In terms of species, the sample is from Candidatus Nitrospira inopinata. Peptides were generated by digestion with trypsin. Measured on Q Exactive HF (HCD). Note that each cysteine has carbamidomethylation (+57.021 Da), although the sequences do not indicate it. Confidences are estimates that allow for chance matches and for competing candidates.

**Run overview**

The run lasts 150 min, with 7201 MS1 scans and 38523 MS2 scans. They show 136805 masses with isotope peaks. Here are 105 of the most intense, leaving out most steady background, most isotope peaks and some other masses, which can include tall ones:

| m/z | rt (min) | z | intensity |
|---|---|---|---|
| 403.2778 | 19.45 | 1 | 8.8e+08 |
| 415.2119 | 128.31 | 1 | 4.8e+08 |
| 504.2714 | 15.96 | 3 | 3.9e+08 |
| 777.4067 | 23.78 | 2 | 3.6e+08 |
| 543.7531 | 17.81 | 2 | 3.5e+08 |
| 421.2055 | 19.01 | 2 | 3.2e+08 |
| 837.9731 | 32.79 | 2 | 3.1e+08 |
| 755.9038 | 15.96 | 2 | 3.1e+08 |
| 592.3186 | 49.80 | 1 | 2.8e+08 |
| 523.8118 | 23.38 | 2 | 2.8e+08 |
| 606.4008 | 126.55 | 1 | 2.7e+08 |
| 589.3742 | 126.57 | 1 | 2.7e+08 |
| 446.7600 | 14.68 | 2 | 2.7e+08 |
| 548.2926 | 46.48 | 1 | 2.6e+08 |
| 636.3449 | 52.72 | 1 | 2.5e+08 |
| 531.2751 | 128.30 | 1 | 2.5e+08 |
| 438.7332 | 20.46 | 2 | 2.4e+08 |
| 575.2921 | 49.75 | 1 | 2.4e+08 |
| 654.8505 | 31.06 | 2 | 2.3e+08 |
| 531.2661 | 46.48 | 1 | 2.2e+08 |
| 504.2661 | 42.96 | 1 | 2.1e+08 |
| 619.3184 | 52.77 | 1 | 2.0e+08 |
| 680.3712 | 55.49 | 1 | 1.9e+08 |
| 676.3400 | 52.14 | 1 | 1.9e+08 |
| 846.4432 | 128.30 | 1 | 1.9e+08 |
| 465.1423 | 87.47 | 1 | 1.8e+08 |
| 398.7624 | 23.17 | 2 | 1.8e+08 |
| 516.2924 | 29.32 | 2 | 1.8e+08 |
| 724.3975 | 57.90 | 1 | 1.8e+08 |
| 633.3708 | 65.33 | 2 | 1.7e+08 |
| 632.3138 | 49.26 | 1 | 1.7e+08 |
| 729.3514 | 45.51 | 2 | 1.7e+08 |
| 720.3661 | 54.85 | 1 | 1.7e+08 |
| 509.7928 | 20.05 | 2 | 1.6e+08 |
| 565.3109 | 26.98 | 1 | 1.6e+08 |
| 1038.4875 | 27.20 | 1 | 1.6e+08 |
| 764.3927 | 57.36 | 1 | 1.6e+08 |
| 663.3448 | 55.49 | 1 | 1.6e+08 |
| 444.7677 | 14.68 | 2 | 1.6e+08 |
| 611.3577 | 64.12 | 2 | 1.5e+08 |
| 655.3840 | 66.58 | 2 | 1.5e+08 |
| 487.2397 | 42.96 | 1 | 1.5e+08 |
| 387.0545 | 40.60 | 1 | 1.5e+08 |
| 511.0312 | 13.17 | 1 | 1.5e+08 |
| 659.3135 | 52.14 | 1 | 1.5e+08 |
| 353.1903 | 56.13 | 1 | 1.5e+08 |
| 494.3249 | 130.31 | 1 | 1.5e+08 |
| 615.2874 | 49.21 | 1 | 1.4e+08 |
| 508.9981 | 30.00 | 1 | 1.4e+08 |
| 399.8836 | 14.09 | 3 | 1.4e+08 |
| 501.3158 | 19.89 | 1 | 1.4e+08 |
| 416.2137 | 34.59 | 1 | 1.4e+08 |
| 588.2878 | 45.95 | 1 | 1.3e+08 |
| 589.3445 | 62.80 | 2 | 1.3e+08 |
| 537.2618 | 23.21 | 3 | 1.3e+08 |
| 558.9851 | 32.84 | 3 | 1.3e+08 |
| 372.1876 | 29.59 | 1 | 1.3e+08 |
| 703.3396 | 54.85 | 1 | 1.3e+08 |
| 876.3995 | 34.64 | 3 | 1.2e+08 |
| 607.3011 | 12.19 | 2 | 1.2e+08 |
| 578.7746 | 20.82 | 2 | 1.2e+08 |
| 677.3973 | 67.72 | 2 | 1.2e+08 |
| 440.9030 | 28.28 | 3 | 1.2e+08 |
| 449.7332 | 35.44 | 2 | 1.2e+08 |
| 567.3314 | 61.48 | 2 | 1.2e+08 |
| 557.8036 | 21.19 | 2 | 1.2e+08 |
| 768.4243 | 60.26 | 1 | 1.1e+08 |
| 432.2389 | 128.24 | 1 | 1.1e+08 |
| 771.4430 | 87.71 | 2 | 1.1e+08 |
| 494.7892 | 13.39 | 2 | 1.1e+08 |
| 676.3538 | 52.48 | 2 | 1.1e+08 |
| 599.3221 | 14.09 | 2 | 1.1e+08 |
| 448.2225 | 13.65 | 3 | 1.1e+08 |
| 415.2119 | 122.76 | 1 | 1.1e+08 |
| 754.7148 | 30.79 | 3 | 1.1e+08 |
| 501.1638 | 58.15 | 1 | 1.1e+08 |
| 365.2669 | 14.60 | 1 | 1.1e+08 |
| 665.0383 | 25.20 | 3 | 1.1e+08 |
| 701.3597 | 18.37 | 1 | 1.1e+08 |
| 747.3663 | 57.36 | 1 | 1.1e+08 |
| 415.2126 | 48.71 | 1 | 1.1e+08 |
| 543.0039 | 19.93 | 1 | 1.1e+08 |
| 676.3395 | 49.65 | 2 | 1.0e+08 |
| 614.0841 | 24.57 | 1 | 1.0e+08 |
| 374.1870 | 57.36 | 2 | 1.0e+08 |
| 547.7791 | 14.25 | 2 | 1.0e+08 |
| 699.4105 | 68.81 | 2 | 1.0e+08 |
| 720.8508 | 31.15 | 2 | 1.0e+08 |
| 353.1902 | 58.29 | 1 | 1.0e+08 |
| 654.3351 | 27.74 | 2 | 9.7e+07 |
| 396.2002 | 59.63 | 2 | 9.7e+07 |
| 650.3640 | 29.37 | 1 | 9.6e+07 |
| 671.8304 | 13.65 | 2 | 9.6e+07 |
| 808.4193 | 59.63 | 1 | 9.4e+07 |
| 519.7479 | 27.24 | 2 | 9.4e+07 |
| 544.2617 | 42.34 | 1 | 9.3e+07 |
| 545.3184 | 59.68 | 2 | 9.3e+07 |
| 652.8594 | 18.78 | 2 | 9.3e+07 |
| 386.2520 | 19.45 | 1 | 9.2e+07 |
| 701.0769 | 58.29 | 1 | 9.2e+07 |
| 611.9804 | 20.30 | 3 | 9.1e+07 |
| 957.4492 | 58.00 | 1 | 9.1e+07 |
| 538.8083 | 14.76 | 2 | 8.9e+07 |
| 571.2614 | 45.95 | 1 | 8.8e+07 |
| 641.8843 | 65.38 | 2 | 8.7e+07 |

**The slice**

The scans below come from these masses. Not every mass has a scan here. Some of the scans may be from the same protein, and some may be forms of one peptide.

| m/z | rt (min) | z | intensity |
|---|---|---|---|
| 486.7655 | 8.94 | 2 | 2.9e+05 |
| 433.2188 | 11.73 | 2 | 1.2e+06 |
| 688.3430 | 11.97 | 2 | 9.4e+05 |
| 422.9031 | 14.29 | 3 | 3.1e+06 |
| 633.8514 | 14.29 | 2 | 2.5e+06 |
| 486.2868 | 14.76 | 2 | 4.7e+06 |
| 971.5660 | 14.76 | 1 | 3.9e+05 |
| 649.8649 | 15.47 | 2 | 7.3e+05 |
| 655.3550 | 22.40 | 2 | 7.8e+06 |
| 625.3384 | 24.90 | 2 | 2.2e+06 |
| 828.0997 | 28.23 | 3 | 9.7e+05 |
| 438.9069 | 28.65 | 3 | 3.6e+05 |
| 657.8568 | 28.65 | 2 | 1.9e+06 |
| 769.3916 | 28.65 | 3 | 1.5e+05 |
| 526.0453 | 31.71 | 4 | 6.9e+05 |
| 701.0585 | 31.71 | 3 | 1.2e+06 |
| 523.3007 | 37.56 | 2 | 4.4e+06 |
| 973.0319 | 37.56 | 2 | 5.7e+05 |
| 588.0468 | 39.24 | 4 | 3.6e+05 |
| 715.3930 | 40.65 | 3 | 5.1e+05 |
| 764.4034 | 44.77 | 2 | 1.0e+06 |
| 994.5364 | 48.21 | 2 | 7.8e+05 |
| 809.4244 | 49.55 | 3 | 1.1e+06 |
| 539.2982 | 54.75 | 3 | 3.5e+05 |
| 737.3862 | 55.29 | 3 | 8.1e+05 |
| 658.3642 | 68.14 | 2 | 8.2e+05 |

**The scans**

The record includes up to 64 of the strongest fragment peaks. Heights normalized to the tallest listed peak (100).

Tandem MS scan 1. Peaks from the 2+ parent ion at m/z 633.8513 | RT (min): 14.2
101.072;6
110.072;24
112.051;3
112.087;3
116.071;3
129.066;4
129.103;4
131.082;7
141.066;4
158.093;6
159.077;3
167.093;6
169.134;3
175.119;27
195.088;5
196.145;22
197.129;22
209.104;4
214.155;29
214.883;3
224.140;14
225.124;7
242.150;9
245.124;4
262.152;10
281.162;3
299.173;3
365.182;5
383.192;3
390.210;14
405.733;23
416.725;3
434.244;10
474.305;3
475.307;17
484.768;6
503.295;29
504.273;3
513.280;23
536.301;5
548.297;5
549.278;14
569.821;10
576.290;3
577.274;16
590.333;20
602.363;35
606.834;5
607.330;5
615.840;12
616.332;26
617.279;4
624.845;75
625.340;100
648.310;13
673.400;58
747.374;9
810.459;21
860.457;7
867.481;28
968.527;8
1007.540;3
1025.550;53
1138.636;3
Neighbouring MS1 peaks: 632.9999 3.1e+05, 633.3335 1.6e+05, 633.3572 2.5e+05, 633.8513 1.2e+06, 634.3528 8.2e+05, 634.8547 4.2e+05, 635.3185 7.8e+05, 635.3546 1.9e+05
Top candidate: QLGTGHAVLQSR (confidence 99%)
Source protein: Bifunctional protein GlmU (glmU, A0A0S4KVV4, Candidatus Nitrospira)
Ions assigned: {"175.119": "y_1+", "262.152": "y_2+", "390.210": "y_3+", "503.295": "y_4+", "602.363": "y_5+", "673.400": "y_6+", "810.459": "y_7+", "405.733": "y_7++", "867.481": "y_8+", "434.244": "y_8++", "968.527": "y_9+", "484.768": "y_9++", "1025.550": "y_10+", "513.280": "y_10++", "1138.636": "y_11+", "569.821": "y_11++", "242.150": "b_2+", "299.173": "b_3+", "158.093": "y_1-NH3+", "245.124": "y_2-NH3+", "1007.540": "y_10-H2O+", "504.273": "y_10-H2O++", "224.140": "b_2-H2O+", "225.124": "b_2-NH3+", "281.162": "b_3-H2O+", "383.192": "b_4-NH3+", "576.290": "b_6-H2O+", "577.274": "b_6-NH3+", "648.310": "b_7-NH3+", "747.374": "b_8-NH3+", "860.457": "b_9-NH3+", "101.072": "a_1+", "214.155": "a_2+", "624.845": "precursor-H2O++", "625.340": "precursor-NH3++", "131.082": "int(GT-CO)", "141.066": "int(GT-H2O)", "159.077": "int(GT)", "167.093": "int(GH-CO)", "195.088": "int(GH)", "209.104": "int(HA)", "110.072": "imm H", "112.087": "imm R-NH3"}

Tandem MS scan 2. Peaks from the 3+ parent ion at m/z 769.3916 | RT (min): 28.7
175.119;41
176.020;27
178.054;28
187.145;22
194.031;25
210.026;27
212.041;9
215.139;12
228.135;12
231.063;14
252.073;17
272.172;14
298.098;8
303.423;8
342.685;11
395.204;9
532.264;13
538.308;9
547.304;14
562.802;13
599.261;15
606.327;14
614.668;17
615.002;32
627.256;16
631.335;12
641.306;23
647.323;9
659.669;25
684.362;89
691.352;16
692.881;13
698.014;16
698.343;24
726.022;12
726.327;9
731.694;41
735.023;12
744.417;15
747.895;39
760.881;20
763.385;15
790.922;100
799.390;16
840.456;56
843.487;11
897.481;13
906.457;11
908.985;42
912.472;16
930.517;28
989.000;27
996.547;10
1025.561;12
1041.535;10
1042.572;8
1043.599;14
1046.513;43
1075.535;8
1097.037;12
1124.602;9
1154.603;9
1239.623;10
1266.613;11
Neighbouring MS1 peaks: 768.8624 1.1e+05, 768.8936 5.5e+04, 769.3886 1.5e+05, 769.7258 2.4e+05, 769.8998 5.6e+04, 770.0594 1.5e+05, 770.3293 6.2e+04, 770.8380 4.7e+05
Top candidate: LTDCHVGNRVEILDHCVLR (confidence 99%)
Source protein: Bifunctional protein GlmU (glmU, A0A0S4KVV4, Candidatus Nitrospira)
Ions assigned: {"175.119": "y_1+", "547.304": "y_4+", "684.362": "y_5+", "342.685": "y_5++", "799.390": "y_6+", "912.472": "y_7+", "1025.561": "y_8+", "1154.603": "y_9+", "790.922": "y_13++", "840.456": "y_14++", "908.985": "y_15++", "989.000": "y_16++", "659.669": "y_16+++", "1046.513": "y_17++", "698.014": "y_17+++", "1097.037": "y_18++", "731.694": "y_18+++", "215.139": "b_2+", "627.256": "b_5+", "726.327": "b_6+", "641.306": "b_11++", "187.145": "a_2+", "599.261": "a_5+", "763.385": "precursor-H2O+++", "298.098": "int(CH)", "698.343": "y_17+++ M+1"}

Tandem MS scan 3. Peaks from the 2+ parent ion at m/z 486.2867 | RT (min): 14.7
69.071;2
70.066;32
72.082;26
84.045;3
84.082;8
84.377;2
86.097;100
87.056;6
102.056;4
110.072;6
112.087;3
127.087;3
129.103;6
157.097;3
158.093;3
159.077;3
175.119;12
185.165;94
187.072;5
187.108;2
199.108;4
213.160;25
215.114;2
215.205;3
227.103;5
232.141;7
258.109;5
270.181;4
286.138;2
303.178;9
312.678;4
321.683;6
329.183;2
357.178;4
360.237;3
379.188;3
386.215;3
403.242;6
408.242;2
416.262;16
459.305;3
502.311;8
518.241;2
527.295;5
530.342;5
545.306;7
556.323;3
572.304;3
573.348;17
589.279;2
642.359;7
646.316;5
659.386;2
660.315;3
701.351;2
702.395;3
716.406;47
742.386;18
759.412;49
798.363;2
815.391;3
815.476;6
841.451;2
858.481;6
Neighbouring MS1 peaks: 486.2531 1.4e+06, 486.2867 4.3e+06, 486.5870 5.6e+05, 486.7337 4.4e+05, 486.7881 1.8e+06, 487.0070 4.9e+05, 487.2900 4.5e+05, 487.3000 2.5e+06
Top candidate: IVGEAVK(carb)GR (confidence 90%)
Source protein: Bifunctional protein GlmU (glmU, A0A0S4KVV4, Candidatus Nitrospira)
Ions assigned: {"175.119": "y_1+", "232.141": "y_2+", "403.242": "y_3+", "502.311": "y_4+", "573.348": "y_5+", "702.395": "y_6+", "759.412": "y_7+", "858.481": "y_8+", "213.160": "b_2+", "270.181": "b_3+", "158.093": "y_1-NH3+", "215.114": "y_2-NH3+", "386.215": "y_3-NH3+", "556.323": "y_5-NH3+", "742.386": "y_7-NH3+", "841.451": "y_8-NH3+", "185.165": "a_2+", "129.103": "int(VG-CO)", "157.097": "int(VG)", "159.077": "int(GE-CO)", "187.072": "int(GE)", "258.109": "int(GEA)", "286.138": "int(VGE)", "357.178": "int(VGEA)", "72.082": "imm V", "84.045": "imm E-H2O", "86.097": "imm L/I", "102.056": "imm E", "112.087": "imm R-NH3"}

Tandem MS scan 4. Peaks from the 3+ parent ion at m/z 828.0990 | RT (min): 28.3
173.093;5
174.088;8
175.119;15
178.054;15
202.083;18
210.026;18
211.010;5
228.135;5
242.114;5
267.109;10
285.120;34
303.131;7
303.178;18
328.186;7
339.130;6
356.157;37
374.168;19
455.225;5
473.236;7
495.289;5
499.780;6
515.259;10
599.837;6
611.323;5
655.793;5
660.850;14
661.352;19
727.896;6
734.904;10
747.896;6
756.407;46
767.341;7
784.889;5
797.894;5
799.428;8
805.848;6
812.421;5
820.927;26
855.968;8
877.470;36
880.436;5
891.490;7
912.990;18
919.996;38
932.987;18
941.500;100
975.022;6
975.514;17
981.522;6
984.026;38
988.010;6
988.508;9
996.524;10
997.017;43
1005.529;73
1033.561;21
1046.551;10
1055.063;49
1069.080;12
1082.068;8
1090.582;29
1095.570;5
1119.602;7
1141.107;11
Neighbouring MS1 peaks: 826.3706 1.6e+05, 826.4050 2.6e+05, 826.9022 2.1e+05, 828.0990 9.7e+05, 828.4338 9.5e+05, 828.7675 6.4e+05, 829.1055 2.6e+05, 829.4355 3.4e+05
Top candidate: NSTAVQGALEGGATINPASPSK(carb)GRR (confidence 85%)
Source protein: Bifunctional protein GlmU (glmU, A0A0S4KVV4, Candidatus Nitrospira)
Ions assigned: {"175.119": "y_1+", "499.780": "y_9++", "727.896": "y_14++", "756.407": "y_15++", "820.927": "y_16++", "877.470": "y_17++", "912.990": "y_18++", "941.500": "y_19++", "1005.529": "y_20++", "1055.063": "y_21++", "1090.582": "y_22++", "1141.107": "y_23++", "202.083": "b_2+", "303.131": "b_3+", "374.168": "b_4+", "473.236": "b_5+", "981.522": "y_9-NH3+", "1095.570": "y_10-NH3+", "747.896": "y_15-NH3++", "812.421": "y_16-NH3++", "932.987": "y_19-NH3++", "996.524": "y_20-H2O++", "997.017": "y_20-NH3++", "1046.551": "y_21-NH3++", "1082.068": "y_22-NH3++", "285.120": "b_3-H2O+", "356.157": "b_4-H2O+", "455.225": "b_5-H2O+", "174.088": "a_2+", "173.093": "int(TA)", "228.135": "int(VQ)"}

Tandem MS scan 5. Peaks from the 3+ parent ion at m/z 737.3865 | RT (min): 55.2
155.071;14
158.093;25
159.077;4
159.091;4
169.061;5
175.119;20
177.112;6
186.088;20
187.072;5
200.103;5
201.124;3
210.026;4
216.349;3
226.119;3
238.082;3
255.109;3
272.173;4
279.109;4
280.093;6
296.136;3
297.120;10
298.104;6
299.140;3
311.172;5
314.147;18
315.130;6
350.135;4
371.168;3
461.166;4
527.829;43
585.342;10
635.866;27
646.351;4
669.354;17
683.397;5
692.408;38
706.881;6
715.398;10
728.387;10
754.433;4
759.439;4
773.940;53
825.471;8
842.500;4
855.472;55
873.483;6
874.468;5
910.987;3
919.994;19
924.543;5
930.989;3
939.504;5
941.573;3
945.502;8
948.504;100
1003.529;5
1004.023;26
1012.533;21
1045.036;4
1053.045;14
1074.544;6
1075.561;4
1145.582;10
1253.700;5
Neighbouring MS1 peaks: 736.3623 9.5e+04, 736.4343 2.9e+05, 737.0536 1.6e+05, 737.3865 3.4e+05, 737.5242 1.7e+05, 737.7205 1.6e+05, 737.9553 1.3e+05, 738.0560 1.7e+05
Top candidate: NAQGEYYLTDIVAAAVAQRR with an M+1 precursor (confidence 99%)
Source protein: Bifunctional protein GlmU (glmU, A0A0S4KVV4, Candidatus Nitrospira)
Ions assigned: {"175.119": "y_1+", "842.500": "y_8+", "941.573": "y_9+", "527.829": "y_10++", "585.342": "y_11++", "635.866": "y_12++", "692.408": "y_13++", "773.940": "y_14++", "855.472": "y_15++", "919.994": "y_16++", "948.504": "y_17++", "1012.533": "y_18++", "186.088": "b_2+", "314.147": "b_3+", "371.168": "b_4+", "683.397": "y_6-NH3+", "754.433": "y_7-NH3+", "825.471": "y_8-NH3+", "924.543": "y_9-NH3+", "1253.700": "y_12-NH3+", "910.987": "y_16-H2O++", "939.504": "y_17-H2O++", "1003.529": "y_18-H2O++", "1004.023": "y_18-NH3++", "169.061": "b_2-NH3+", "296.136": "b_3-H2O+", "297.120": "b_3-NH3+", "158.093": "a_2+", "159.077": "int(GE-CO)", "187.072": "int(GE)", "200.103": "int(AQ)", "315.130": "int(QGE)", "350.135": "int(GEY)"}

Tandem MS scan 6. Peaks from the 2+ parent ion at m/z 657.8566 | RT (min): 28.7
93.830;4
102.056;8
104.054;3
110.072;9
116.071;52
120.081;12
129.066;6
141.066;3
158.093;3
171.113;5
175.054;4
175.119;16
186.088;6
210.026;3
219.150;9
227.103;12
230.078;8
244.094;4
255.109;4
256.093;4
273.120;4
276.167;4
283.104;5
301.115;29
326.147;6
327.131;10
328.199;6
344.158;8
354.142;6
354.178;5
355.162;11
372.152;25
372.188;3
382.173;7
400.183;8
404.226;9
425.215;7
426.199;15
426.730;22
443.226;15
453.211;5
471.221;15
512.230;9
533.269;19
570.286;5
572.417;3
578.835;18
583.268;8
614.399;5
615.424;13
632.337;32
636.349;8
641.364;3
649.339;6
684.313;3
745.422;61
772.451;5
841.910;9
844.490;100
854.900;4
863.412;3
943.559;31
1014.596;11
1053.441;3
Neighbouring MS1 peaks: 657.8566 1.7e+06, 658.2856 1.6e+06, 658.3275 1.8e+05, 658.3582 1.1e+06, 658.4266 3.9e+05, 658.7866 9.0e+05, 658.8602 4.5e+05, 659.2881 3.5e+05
Top candidate: AGGDAVVLVEQTR (confidence 99%)
Source protein: Bifunctional protein GlmU (glmU, A0A0S4KVV4, Candidatus Nitrospira)
Ions assigned: {"175.119": "y_1+", "276.167": "y_2+", "404.226": "y_3+", "533.269": "y_4+", "632.337": "y_5+", "745.422": "y_6+", "844.490": "y_7+", "943.559": "y_8+", "1014.596": "y_9+", "129.066": "b_2+", "186.088": "b_3+", "301.115": "b_4+", "372.152": "b_5+", "471.221": "b_6+", "570.286": "b_7+", "283.104": "b_4-H2O+", "354.142": "b_5-H2O+", "453.211": "b_6-H2O+", "158.093": "a_3+", "273.120": "a_4+", "344.158": "a_5+", "443.226": "a_6+", "649.339": "precursor-NH3++", "171.113": "int(AV)", "230.078": "int(GGD)", "244.094": "int(GDA)", "102.056": "imm E"}

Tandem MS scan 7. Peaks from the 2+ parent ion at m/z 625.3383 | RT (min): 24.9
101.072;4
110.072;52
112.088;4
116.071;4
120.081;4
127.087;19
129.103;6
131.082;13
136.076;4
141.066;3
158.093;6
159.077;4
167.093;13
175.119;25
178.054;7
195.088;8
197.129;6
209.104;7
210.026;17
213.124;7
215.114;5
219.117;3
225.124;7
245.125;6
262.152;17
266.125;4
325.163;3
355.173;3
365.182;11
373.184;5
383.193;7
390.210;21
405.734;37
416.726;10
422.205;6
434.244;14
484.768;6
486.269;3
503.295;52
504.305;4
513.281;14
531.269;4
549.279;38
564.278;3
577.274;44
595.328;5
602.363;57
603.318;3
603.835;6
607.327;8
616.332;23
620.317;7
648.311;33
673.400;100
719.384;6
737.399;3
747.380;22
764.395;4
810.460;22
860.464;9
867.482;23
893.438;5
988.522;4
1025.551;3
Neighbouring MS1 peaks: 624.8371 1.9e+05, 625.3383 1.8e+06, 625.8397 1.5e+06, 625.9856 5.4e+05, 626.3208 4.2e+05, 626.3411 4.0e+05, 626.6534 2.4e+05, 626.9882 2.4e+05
Compared with scan 1, this peptide measures about 17.03 Da lighter. The peaks in common include that scan's y_6+, y_7+, y_7++, y_8+, y_8++, y_9++, y_10+ and y_10++. Moved by the same mass: scan 1's b_2+ to 225.124.
Top candidate: (pyro)-QLGTGHAVLQSR (confidence 99%)
Source protein: Bifunctional protein GlmU (glmU, A0A0S4KVV4, Candidatus Nitrospira)
Ions assigned: {"175.119": "y_1+", "262.152": "y_2+", "390.210": "y_3+", "503.295": "y_4+", "602.363": "y_5+", "673.400": "y_6+", "810.460": "y_7+", "405.734": "y_7++", "867.482": "y_8+", "434.244": "y_8++", "484.768": "y_9++", "1025.551": "y_10+", "513.281": "y_10++", "225.124": "b_2+", "383.193": "b_4+", "577.274": "b_6+", "648.311": "b_7+", "747.380": "b_8+", "860.464": "b_9+", "988.522": "b_10+", "158.093": "y_1-NH3+", "245.125": "y_2-NH3+", "373.184": "y_3-NH3+", "486.269": "y_4-NH3+", "365.182": "b_4-H2O+", "422.205": "b_5-H2O+", "197.129": "a_2+", "549.279": "a_6+", "620.317": "a_7+", "719.384": "a_8+", "616.332": "precursor-H2O++", "131.082": "int(GT-CO)", "141.066": "int(GT-H2O)", "159.077": "int(GT)", "167.093": "int(GH-CO)", "195.088": "int(GH)", "209.104": "int(HA)", "266.125": "int(GHA)", "101.072": "imm Q", "110.072": "imm H", "112.088": "imm R-NH3"}

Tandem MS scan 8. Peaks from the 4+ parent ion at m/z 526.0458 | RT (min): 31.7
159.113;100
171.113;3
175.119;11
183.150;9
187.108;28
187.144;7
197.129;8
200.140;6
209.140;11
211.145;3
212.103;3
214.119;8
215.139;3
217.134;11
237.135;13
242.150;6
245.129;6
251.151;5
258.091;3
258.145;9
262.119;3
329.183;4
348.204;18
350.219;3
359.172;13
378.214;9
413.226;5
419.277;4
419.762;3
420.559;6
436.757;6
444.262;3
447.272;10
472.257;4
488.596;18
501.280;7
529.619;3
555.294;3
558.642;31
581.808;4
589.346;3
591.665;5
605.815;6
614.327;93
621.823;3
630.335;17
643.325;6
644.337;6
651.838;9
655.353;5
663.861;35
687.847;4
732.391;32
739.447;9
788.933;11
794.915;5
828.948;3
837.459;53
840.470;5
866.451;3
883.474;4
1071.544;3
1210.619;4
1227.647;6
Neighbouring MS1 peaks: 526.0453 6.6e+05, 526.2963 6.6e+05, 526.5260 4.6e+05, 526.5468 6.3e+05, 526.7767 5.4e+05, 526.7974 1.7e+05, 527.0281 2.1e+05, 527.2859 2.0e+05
Top candidate: SVAAVPLHVPEEGLGVNTRR (confidence 99%)
Source protein: Bifunctional protein GlmU (glmU, A0A0S4KVV4, Candidatus Nitrospira)
Ions assigned: {"175.119": "y_1+", "436.757": "y_8++", "501.280": "y_9++", "1227.647": "y_11+", "614.327": "y_11++", "663.861": "y_12++", "732.391": "y_13++", "488.596": "y_13+++", "788.933": "y_14++", "837.459": "y_15++", "558.642": "y_15+++", "591.665": "y_16+++", "187.108": "b_2+", "258.145": "b_3+", "329.183": "b_4+", "1210.619": "y_11-NH3+", "605.815": "y_11-NH3++", "655.353": "y_12-NH3++", "828.948": "y_15-NH3++", "159.113": "a_2+", "171.113": "int(VA)", "183.150": "int(PL-CO)", "197.129": "int(VP)", "209.140": "int(HV-CO)", "211.145": "int(PL)", "214.119": "int(VN)", "237.135": "int(HV)", "242.150": "int(VAA)", "251.151": "int(LH)", "348.204": "int(PLH)", "350.219": "int(LHV)", "447.272": "int(VPLH)"}

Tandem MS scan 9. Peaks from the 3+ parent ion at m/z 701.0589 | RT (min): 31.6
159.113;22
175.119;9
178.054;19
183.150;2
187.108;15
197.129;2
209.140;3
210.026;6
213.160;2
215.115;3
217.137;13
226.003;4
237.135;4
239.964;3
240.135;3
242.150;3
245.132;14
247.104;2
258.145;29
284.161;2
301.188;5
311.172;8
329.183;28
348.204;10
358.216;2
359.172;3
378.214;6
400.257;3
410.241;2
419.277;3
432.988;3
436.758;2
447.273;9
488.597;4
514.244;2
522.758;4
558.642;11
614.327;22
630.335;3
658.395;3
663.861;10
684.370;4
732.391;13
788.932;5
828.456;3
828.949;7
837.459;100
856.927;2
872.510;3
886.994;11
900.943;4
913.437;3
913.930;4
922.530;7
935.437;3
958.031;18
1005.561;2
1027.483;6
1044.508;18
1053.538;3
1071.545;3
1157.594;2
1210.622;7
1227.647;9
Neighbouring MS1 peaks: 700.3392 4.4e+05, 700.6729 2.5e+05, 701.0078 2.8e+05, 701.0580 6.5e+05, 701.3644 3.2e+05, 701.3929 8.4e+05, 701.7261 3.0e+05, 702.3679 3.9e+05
Same neutral mass as scan 8, in a different charge state and at about the same time. Shared peaks include that scan's y_1+, y_8++, y_11+, y_11++, y_12++, y_13++, y_14++ and y_15++.
Top candidate: SVAAVPLHVPEEGLGVNTRR (confidence 99%)
Source protein: Bifunctional protein GlmU (glmU, A0A0S4KVV4, Candidatus Nitrospira)
Ions assigned: {"175.119": "y_1+", "872.510": "y_8+", "436.758": "y_8++", "1227.647": "y_11+", "614.327": "y_11++", "663.861": "y_12++", "732.391": "y_13++", "788.932": "y_14++", "837.459": "y_15++", "886.994": "y_16++", "958.031": "y_18++", "187.108": "b_2+", "258.145": "b_3+", "329.183": "b_4+", "1210.622": "y_11-NH3+", "828.456": "y_15-H2O++", "828.949": "y_15-NH3++", "240.135": "b_3-H2O+", "311.172": "b_4-H2O+", "410.241": "b_5-H2O+", "159.113": "a_2+", "301.188": "a_4+", "197.129": "int(VP)", "209.140": "int(HV-CO)", "237.135": "int(HV)", "242.150": "int(VAA)", "348.204": "int(PLH)", "447.273": "int(VPLH)"}

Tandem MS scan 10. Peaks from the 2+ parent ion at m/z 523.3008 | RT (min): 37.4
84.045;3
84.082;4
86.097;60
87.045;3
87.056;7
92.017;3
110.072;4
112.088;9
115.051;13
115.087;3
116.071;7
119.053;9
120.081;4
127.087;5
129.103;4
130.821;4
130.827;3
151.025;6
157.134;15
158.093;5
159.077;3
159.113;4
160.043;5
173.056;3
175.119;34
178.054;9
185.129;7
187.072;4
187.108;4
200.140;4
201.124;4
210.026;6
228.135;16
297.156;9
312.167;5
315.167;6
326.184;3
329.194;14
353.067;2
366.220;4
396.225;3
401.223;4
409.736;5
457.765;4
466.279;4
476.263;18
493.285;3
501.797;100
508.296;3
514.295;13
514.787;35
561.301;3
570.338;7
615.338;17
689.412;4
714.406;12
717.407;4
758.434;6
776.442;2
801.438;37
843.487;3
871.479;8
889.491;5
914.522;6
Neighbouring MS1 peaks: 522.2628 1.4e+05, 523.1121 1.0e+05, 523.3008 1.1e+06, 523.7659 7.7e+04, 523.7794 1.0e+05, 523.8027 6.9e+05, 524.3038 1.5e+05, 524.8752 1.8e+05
Top candidate: (carb)-ALSVRFPGR (confidence 90%)
Source protein: Pyruvate:ferredoxin oxidoreductase, beta subunit (porB, A0A0S4KQ92, Candidatus Nitrospira)
Ions assigned: {"175.119": "y_1+", "329.194": "y_3+", "476.263": "y_4+", "366.220": "y_6++", "409.736": "y_7++", "466.279": "y_8++", "115.051": "b_1+", "228.135": "b_2+", "315.167": "b_3+", "570.338": "b_5+", "717.407": "b_6+", "871.479": "b_8+", "158.093": "y_1-NH3+", "312.167": "y_3-NH3+", "615.338": "y_5-NH3+", "714.406": "y_6-NH3+", "801.438": "y_7-NH3+", "401.223": "y_7-NH3++", "914.522": "y_8-NH3+", "457.765": "y_8-NH3++", "297.156": "b_3-H2O+", "396.225": "b_4-H2O+", "87.056": "a_1+", "200.140": "a_2+", "689.412": "a_6+", "843.487": "a_8+", "514.295": "precursor-H2O++", "514.787": "precursor-NH3++", "159.113": "int(SV-CO)", "187.108": "int(SV)", "201.124": "int(LS)", "86.097": "imm L/I", "112.088": "imm R-NH3", "120.081": "imm F"}

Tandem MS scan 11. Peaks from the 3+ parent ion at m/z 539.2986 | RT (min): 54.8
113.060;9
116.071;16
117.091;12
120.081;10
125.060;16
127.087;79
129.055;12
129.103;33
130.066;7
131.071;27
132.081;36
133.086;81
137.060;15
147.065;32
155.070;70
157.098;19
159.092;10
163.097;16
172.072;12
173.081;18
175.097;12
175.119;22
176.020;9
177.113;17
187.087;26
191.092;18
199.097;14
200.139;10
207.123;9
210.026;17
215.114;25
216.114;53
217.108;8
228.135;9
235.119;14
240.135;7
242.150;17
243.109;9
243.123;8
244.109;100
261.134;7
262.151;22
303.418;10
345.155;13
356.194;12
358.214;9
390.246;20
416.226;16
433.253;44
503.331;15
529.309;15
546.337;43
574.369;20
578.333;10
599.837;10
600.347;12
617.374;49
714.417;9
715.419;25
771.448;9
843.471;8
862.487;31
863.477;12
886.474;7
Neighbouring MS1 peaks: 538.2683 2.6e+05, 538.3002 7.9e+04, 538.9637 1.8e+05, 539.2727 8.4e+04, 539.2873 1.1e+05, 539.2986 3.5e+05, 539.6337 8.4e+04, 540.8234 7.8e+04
Top candidate: unassigned

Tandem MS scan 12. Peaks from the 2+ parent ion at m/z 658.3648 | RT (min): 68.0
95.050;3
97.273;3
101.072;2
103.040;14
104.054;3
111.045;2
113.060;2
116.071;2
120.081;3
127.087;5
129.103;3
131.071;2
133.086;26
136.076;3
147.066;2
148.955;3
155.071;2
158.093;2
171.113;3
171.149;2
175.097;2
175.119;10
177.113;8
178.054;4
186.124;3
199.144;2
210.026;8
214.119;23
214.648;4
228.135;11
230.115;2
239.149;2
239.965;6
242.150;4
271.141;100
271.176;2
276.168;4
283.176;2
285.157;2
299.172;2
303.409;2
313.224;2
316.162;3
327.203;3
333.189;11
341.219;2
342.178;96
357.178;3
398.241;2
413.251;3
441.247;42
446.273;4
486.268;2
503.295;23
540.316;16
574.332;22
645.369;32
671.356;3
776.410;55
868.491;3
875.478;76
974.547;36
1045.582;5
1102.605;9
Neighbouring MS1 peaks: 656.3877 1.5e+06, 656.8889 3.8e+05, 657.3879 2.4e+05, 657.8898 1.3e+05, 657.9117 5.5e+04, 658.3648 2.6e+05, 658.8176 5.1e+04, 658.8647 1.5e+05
Top candidate: (carb)-GLGAVVMAAGLGTR (confidence 90%)
Source protein: Bifunctional protein GlmU (glmU, A0A0S4KVV4, Candidatus Nitrospira)
Ions assigned: {"175.119": "y_1+", "276.168": "y_2+", "333.189": "y_3+", "446.273": "y_4+", "503.295": "y_5+", "574.332": "y_6+", "645.369": "y_7+", "776.410": "y_8+", "875.478": "y_9+", "974.547": "y_10+", "1045.582": "y_11+", "1102.605": "y_12+", "214.119": "b_2+", "271.141": "b_3+", "342.178": "b_4+", "441.247": "b_5+", "540.316": "b_6+", "671.356": "b_7+", "158.093": "y_1-NH3+", "316.162": "y_3-NH3+", "486.268": "y_5-NH3+", "186.124": "a_2+", "413.251": "a_5+", "171.113": "int(LG)", "171.149": "int(VV-CO)", "199.144": "int(VV)", "228.135": "int(GAV)", "242.150": "int(LGA)", "299.172": "int(AGLG)", "327.203": "int(GAVV)", "341.219": "int(LGAV)", "104.054": "imm M"}

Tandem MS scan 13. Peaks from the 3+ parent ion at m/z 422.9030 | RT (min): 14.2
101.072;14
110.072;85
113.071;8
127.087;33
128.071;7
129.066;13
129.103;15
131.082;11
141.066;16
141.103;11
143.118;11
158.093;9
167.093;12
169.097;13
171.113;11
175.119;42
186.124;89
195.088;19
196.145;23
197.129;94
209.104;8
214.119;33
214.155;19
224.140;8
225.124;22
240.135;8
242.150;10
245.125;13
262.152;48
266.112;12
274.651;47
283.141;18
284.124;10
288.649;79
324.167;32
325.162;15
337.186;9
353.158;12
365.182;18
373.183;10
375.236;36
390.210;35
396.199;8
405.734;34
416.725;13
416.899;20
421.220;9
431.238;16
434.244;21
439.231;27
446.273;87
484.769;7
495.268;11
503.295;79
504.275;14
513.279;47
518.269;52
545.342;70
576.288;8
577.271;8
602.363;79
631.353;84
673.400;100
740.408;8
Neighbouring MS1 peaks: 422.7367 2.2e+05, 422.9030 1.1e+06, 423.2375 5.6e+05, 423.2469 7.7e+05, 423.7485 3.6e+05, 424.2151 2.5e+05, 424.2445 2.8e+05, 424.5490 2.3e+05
The same neutral mass as scan 1, in a different charge state and at about the same time. Shared peaks include that scan's y_3+, y_4+, y_5+, y_6+, y_7++, y_8++, y_9++ and y_10++.
Top candidate: QLGTGHAVLQSR (confidence 99%)
Source protein: Bifunctional protein GlmU (glmU, A0A0S4KVV4, Candidatus Nitrospira)
Ions assigned: {"175.119": "y_1+", "262.152": "y_2+", "390.210": "y_3+", "503.295": "y_4+", "602.363": "y_5+", "673.400": "y_6+", "405.734": "y_7++", "434.244": "y_8++", "484.769": "y_9++", "513.279": "y_10++", "242.150": "b_2+", "158.093": "y_1-NH3+", "245.125": "y_2-NH3+", "373.183": "y_3-NH3+", "504.275": "y_10-H2O++", "224.140": "b_2-H2O+", "225.124": "b_2-NH3+", "439.231": "b_5-H2O+", "576.288": "b_6-H2O+", "577.271": "b_6-NH3+", "288.649": "b_6-H2O++", "324.167": "b_7-H2O++", "101.072": "a_1+", "214.155": "a_2+", "416.899": "precursor-H2O+++", "143.118": "int(LG-CO)", "167.093": "int(GH-CO)", "171.113": "int(LG)", "195.088": "int(GH)", "209.104": "int(HA)", "353.158": "int(GTGH)", "110.072": "imm H"}

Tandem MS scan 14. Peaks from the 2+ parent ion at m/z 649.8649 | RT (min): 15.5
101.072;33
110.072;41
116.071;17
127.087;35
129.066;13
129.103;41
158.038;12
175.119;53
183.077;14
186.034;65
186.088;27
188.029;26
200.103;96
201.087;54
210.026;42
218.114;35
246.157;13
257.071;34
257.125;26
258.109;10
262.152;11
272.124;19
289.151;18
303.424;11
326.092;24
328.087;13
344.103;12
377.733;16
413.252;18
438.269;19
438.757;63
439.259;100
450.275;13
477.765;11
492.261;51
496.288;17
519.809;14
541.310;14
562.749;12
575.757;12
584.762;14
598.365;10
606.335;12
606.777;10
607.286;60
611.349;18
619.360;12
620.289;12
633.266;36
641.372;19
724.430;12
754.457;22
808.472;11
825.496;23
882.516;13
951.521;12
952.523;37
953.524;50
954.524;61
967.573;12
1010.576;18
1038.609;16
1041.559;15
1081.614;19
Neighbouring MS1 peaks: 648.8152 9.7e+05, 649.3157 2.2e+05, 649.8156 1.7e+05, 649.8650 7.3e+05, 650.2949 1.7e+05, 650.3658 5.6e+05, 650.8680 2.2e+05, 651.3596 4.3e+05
Top candidate: KAAAK(carb)QLAGQAQA (confidence 90%)
Source protein: Pyruvate:ferredoxin oxidoreductase, beta subunit (porB, A0A0S4KQ92, Candidatus Nitrospira)
Ions assigned: {"218.114": "y_2+", "289.151": "y_3+", "641.372": "b_6+", "754.457": "b_7+", "377.733": "b_7++", "825.496": "b_8+", "413.252": "b_8++", "882.516": "b_9+", "1010.576": "b_10+", "1081.614": "b_11+", "541.310": "b_11++", "200.103": "y_2-H2O+", "201.087": "y_2-NH3+", "272.124": "y_3-NH3+", "496.288": "b_5-NH3+", "808.472": "b_8-NH3+", "101.072": "imm Q"}

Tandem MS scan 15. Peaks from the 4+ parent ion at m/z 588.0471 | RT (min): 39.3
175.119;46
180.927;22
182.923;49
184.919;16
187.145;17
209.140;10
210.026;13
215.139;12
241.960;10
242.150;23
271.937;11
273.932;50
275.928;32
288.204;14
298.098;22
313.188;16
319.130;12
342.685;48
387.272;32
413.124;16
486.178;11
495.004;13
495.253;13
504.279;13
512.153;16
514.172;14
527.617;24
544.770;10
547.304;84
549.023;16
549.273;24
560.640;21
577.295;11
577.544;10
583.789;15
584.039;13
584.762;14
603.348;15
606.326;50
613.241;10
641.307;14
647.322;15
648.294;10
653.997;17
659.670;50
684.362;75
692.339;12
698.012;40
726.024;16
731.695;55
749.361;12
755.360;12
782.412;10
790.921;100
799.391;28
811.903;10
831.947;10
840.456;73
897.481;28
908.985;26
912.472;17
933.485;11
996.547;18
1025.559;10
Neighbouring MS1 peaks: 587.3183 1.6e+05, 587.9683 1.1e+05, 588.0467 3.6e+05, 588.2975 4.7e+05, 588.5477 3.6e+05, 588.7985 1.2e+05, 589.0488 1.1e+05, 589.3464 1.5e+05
Against scan 2, the neutral mass is about 43.01 Da heavier. The peaks in common include scan 2's y_7+, y_8+, y_13++, y_14++, y_15++, y_16+++, y_17+++ and y_18+++.
Top candidate: (carb)-LTDCHVGNRVEILDHCVLR (confidence 70%)
Source protein: Bifunctional protein GlmU (glmU, A0A0S4KVV4, Candidatus Nitrospira), if the peptide is right
Ions assigned: {"175.119": "y_1+", "288.204": "y_2+", "387.272": "y_3+", "547.304": "y_4+", "684.362": "y_5+", "342.685": "y_5++", "799.391": "y_6+", "912.472": "y_7+", "1025.559": "y_8+", "790.921": "y_13++", "527.617": "y_13+++", "840.456": "y_14++", "560.640": "y_14+++", "908.985": "y_15++", "606.326": "y_15+++", "659.670": "y_16+++", "495.004": "y_16++++", "698.012": "y_17+++", "731.695": "y_18+++", "549.023": "y_18++++", "504.279": "y_8-H2O++", "782.412": "y_13-NH3++", "831.947": "y_14-NH3++", "583.789": "precursor-NH3++++", "298.098": "int(CH)", "413.124": "int(DCH)", "514.172": "int(TDCH)", "495.253": "y_16++++ M+1", "549.273": "y_18++++ M+1", "584.039": "precursor-NH3++++ M+1"}

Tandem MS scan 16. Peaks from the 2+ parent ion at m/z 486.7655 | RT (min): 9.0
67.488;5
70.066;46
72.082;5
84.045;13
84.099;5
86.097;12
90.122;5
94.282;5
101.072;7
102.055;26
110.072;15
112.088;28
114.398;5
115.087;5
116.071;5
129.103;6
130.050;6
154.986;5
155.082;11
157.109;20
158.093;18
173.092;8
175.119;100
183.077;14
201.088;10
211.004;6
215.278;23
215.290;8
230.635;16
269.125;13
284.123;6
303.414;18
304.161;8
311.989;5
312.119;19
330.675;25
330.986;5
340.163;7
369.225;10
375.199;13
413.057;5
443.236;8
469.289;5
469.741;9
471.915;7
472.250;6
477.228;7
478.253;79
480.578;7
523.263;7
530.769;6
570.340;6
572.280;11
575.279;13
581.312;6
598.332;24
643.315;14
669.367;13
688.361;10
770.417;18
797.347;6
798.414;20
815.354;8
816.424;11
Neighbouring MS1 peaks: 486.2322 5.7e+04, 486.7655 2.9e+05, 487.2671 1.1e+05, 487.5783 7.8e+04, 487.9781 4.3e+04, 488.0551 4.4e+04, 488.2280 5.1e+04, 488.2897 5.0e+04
Top candidate: RQLAEAER (confidence 99%)
Source protein: Bifunctional protein GlmU (glmU, A0A0S4KVV4, Candidatus Nitrospira)
Ions assigned: {"175.119": "y_1+", "304.161": "y_2+", "375.199": "y_3+", "575.279": "y_5+", "688.361": "y_6+", "816.424": "y_7+", "469.289": "b_4+", "598.332": "b_5+", "669.367": "b_6+", "798.414": "b_7+", "157.109": "y_1-H2O+", "158.093": "y_1-NH3+", "570.340": "a_5+", "770.417": "a_7+", "478.253": "precursor-NH3++", "84.045": "imm E-H2O", "86.097": "imm L/I", "101.072": "imm Q", "102.055": "imm E", "112.088": "imm R-NH3"}

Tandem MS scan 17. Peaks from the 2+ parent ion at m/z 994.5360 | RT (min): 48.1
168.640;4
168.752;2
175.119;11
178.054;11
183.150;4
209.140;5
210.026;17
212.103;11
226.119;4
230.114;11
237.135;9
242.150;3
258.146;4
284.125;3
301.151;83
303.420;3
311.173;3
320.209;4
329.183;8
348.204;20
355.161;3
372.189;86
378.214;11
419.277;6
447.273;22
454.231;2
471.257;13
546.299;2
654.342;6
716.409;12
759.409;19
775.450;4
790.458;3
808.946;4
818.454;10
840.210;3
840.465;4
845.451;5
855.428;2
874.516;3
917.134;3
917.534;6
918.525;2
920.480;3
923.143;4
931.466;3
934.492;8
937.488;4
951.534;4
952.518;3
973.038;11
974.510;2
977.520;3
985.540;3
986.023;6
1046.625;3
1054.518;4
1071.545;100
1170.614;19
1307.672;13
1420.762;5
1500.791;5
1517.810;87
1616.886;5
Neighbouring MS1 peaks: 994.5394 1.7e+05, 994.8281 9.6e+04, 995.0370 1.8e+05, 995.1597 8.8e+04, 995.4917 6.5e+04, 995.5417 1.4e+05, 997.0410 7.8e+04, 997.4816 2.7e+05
Top candidate: (carb)-SVAAVPLHVPEEGLGVNTR (confidence 90%)
Source protein: Bifunctional protein GlmU (glmU, A0A0S4KVV4, Candidatus Nitrospira)
Ions assigned: {"175.119": "y_1+", "546.299": "y_5+", "716.409": "y_7+", "845.451": "y_8+", "1071.545": "y_10+", "1170.614": "y_11+", "1307.672": "y_12+", "654.342": "y_12++", "1420.762": "y_13+", "1517.810": "y_14+", "759.409": "y_14++", "1616.886": "y_15+", "808.946": "y_15++", "230.114": "b_2+", "301.151": "b_3+", "372.189": "b_4+", "471.257": "b_5+", "818.454": "b_8+", "1054.518": "y_10-NH3+", "1500.791": "y_14-NH3+", "212.103": "b_2-H2O+", "790.458": "a_8+", "986.023": "precursor-NH3++", "209.140": "int(HV-CO)", "237.135": "int(HV)", "242.150": "int(VAA)", "348.204": "int(PLH)", "447.273": "int(VPLH)"}

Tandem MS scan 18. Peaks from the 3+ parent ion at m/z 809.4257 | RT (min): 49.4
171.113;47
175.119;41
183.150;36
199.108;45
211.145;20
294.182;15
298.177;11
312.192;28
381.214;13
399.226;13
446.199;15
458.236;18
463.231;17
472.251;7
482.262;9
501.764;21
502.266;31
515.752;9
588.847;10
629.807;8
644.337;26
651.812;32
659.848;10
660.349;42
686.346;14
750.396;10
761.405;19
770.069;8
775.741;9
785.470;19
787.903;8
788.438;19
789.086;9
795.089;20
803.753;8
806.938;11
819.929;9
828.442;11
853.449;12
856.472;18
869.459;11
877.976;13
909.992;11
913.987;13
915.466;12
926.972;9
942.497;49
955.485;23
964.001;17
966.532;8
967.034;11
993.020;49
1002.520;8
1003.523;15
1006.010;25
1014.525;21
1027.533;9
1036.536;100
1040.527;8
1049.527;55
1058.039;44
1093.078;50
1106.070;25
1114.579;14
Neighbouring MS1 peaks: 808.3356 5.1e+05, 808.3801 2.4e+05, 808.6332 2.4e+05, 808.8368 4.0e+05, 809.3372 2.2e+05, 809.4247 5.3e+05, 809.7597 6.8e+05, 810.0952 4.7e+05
Top candidate: none found

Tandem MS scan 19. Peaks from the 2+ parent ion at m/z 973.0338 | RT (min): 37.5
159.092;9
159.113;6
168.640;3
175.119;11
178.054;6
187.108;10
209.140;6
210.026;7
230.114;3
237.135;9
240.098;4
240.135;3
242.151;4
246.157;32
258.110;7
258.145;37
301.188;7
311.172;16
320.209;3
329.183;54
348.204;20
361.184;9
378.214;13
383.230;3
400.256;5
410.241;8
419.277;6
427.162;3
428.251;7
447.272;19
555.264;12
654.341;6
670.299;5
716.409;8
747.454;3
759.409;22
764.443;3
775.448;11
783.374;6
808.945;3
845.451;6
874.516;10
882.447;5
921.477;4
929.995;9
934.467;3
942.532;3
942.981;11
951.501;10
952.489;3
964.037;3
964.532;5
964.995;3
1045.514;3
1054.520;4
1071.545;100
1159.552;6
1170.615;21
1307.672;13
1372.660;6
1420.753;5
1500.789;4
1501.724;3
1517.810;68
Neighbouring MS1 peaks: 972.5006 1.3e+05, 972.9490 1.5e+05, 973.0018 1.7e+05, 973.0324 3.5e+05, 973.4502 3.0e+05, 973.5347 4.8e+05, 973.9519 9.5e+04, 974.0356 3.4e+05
Against scan 17, the neutral mass is about 43.00 Da lighter. The peaks in common include that scan's y_10+, y_11+, y_12+, y_12++, y_13+, y_14+, y_14++ and y_15++. Shifted by that mass: that scan's b_2+ to 187.108, b_3+ to 258.145, b_4+ to 329.183, b_5+ to 428.251, b_8+ to 775.448.
Top candidate: SVAAVPLHVPEEGLGVNTR (confidence 99%)
Source protein: Bifunctional protein GlmU (glmU, A0A0S4KVV4, Candidatus Nitrospira)
Ions assigned: {"175.119": "y_1+", "716.409": "y_7+", "845.451": "y_8+", "1071.545": "y_10+", "1170.615": "y_11+", "1307.672": "y_12+", "654.341": "y_12++", "1420.753": "y_13+", "1517.810": "y_14+", "759.409": "y_14++", "808.945": "y_15++", "187.108": "b_2+", "258.145": "b_3+", "329.183": "b_4+", "428.251": "b_5+", "775.448": "b_8+", "874.516": "b_9+", "1054.520": "y_10-NH3+", "1500.789": "y_14-NH3+", "240.135": "b_3-H2O+", "311.172": "b_4-H2O+", "410.241": "b_5-H2O+", "159.113": "a_2+", "301.188": "a_4+", "400.256": "a_5+", "747.454": "a_8+", "209.140": "int(HV-CO)", "237.135": "int(HV)", "242.151": "int(VAA)", "348.204": "int(PLH)", "447.272": "int(VPLH)"}

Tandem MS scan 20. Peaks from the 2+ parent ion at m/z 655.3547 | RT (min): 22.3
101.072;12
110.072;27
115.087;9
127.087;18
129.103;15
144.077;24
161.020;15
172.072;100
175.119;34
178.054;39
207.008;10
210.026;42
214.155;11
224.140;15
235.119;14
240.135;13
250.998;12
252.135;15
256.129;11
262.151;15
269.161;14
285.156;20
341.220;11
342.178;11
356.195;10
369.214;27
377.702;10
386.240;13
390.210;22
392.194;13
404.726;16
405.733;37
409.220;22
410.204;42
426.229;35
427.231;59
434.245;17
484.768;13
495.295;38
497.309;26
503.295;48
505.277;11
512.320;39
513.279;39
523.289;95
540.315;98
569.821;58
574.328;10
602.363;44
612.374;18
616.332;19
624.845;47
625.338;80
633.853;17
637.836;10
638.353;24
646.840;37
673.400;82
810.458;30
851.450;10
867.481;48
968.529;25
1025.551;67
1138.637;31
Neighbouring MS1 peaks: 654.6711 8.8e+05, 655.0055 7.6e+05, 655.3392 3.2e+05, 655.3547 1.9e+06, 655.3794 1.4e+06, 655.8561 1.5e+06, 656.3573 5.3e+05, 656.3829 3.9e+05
Relative to scan 1, the neutral mass is about 43.01 Da heavier. Recurring here: that scan's y_8+, y_8++, y_9+, y_9++, y_10+, y_10++, y_11+ and y_11++. Moved by the same mass: that scan's b_2+ to 285.156, b_3+ to 342.178.
Top candidate: (carb)-QLGTGHAVLQSR (confidence 90%)
Source protein: Bifunctional protein GlmU (glmU, A0A0S4KVV4, Candidatus Nitrospira)
Ions assigned: {"175.119": "y_1+", "262.151": "y_2+", "390.210": "y_3+", "503.295": "y_4+", "602.363": "y_5+", "673.400": "y_6+", "810.458": "y_7+", "405.733": "y_7++", "867.481": "y_8+", "434.245": "y_8++", "968.529": "y_9+", "484.768": "y_9++", "1025.551": "y_10+", "513.279": "y_10++", "1138.637": "y_11+", "569.821": "y_11++", "172.072": "b_1+", "285.156": "b_2+", "342.178": "b_3+", "144.077": "a_1+", "646.840": "precursor-NH3++", "341.220": "int(VLQ)", "101.072": "imm Q", "110.072": "imm H"}

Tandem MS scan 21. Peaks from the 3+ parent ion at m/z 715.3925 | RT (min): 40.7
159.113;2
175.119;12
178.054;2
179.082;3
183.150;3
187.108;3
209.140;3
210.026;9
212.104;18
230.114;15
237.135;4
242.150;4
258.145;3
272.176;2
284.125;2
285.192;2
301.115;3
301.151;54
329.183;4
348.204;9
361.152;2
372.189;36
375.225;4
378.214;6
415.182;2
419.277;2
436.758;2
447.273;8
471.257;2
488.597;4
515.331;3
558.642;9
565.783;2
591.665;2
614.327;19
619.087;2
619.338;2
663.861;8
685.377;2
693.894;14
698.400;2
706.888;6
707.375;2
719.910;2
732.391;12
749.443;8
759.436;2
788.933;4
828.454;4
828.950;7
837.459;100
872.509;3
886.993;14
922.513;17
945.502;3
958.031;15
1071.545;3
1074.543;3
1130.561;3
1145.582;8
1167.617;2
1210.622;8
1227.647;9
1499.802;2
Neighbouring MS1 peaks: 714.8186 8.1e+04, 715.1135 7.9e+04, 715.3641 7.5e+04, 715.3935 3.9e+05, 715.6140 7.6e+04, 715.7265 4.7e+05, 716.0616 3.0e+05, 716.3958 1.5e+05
Compared with scan 9, the neutral mass is about 43.00 Da heavier. Shared peaks include that scan's y_11+, y_11++, y_12++, y_13++, y_14++, y_15++, y_16++ and y_18++. Shifted by that mass: scan 9's b_2+ to 230.114, b_3+ to 301.151, b_4+ to 372.189.
Top candidate: (carb)-SVAAVPLHVPEEGLGVNTRR (confidence 90%)
Source protein: Bifunctional protein GlmU (glmU, A0A0S4KVV4, Candidatus Nitrospira)
Ions assigned: {"175.119": "y_1+", "872.509": "y_8+", "436.758": "y_8++", "1227.647": "y_11+", "614.327": "y_11++", "663.861": "y_12++", "732.391": "y_13++", "788.933": "y_14++", "837.459": "y_15++", "886.993": "y_16++", "922.513": "y_17++", "958.031": "y_18++", "230.114": "b_2+", "301.151": "b_3+", "372.189": "b_4+", "471.257": "b_5+", "1499.802": "b_15+", "685.377": "y_6-NH3+", "1210.622": "y_11-NH3+", "828.454": "y_15-H2O++", "828.950": "y_15-NH3++", "212.104": "b_2-H2O+", "209.140": "int(HV-CO)", "237.135": "int(HV)", "242.150": "int(VAA)", "348.204": "int(PLH)", "447.273": "int(VPLH)"}

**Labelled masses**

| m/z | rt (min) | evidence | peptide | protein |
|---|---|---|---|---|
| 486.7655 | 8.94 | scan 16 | RQLAEAER | glmU |
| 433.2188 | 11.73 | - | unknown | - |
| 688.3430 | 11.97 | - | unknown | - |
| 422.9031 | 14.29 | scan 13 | QLGTGHAVLQSR | glmU |
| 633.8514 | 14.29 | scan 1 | QLGTGHAVLQSR | glmU |
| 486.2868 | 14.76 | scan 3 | IVGEAVK(carb)GR | glmU |
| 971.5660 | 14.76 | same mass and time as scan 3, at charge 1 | IVGEAVK(carb)GR | glmU |
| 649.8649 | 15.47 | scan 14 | KAAAK(carb)QLAGQAQA | porB |
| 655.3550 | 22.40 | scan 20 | (carb)-QLGTGHAVLQSR | glmU |
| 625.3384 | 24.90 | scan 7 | (pyro)-QLGTGHAVLQSR | glmU |
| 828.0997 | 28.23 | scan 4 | NSTAVQGALEGGATINPASPSK(carb)GRR | glmU |
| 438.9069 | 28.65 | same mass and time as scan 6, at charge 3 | AGGDAVVLVEQTR | glmU |
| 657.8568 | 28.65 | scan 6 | AGGDAVVLVEQTR | glmU |
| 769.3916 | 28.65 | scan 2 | LTDCHVGNRVEILDHCVLR | glmU |
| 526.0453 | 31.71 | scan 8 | SVAAVPLHVPEEGLGVNTRR | glmU |
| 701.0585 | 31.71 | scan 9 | SVAAVPLHVPEEGLGVNTRR | glmU |
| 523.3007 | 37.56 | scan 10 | (carb)-ALSVRFPGR | porB |
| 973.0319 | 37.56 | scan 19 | SVAAVPLHVPEEGLGVNTR | glmU |
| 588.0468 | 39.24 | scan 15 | (carb)-LTDCHVGNRVEILDHCVLR (uncertain) | glmU, if the peptide is right |
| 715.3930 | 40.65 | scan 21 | (carb)-SVAAVPLHVPEEGLGVNTRR | glmU |
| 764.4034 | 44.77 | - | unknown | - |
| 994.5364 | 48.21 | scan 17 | (carb)-SVAAVPLHVPEEGLGVNTR | glmU |
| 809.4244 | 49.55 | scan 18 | unknown | - |
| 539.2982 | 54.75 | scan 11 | unknown | - |
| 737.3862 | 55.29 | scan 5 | NAQGEYYLTDIVAAAVAQRR with an M+1 precursor | glmU |
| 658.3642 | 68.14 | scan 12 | (carb)-GLGAVVMAAGLGTR | glmU |

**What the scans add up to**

- Scans 1, 2, 3, 4, 5, 6, 7, 8, 9, 12, 13, 16, 17, 19, 20 and 21: 10 peptides of Bifunctional protein GlmU (glmU, A0A0S4KVV4, Candidatus Nitrospira). These scans cover residues 16-29, 76-109, 226-272, 333-351 and 495-519 of its 520 residues. Scan 15 may belong here too.
- Scans 10 and 14: 2 peptides of Pyruvate:ferredoxin oxidoreductase, beta subunit (porB, A0A0S4KQ92, Candidatus Nitrospira). These scans cover residues 112-120 and 290-302 of its 302 residues.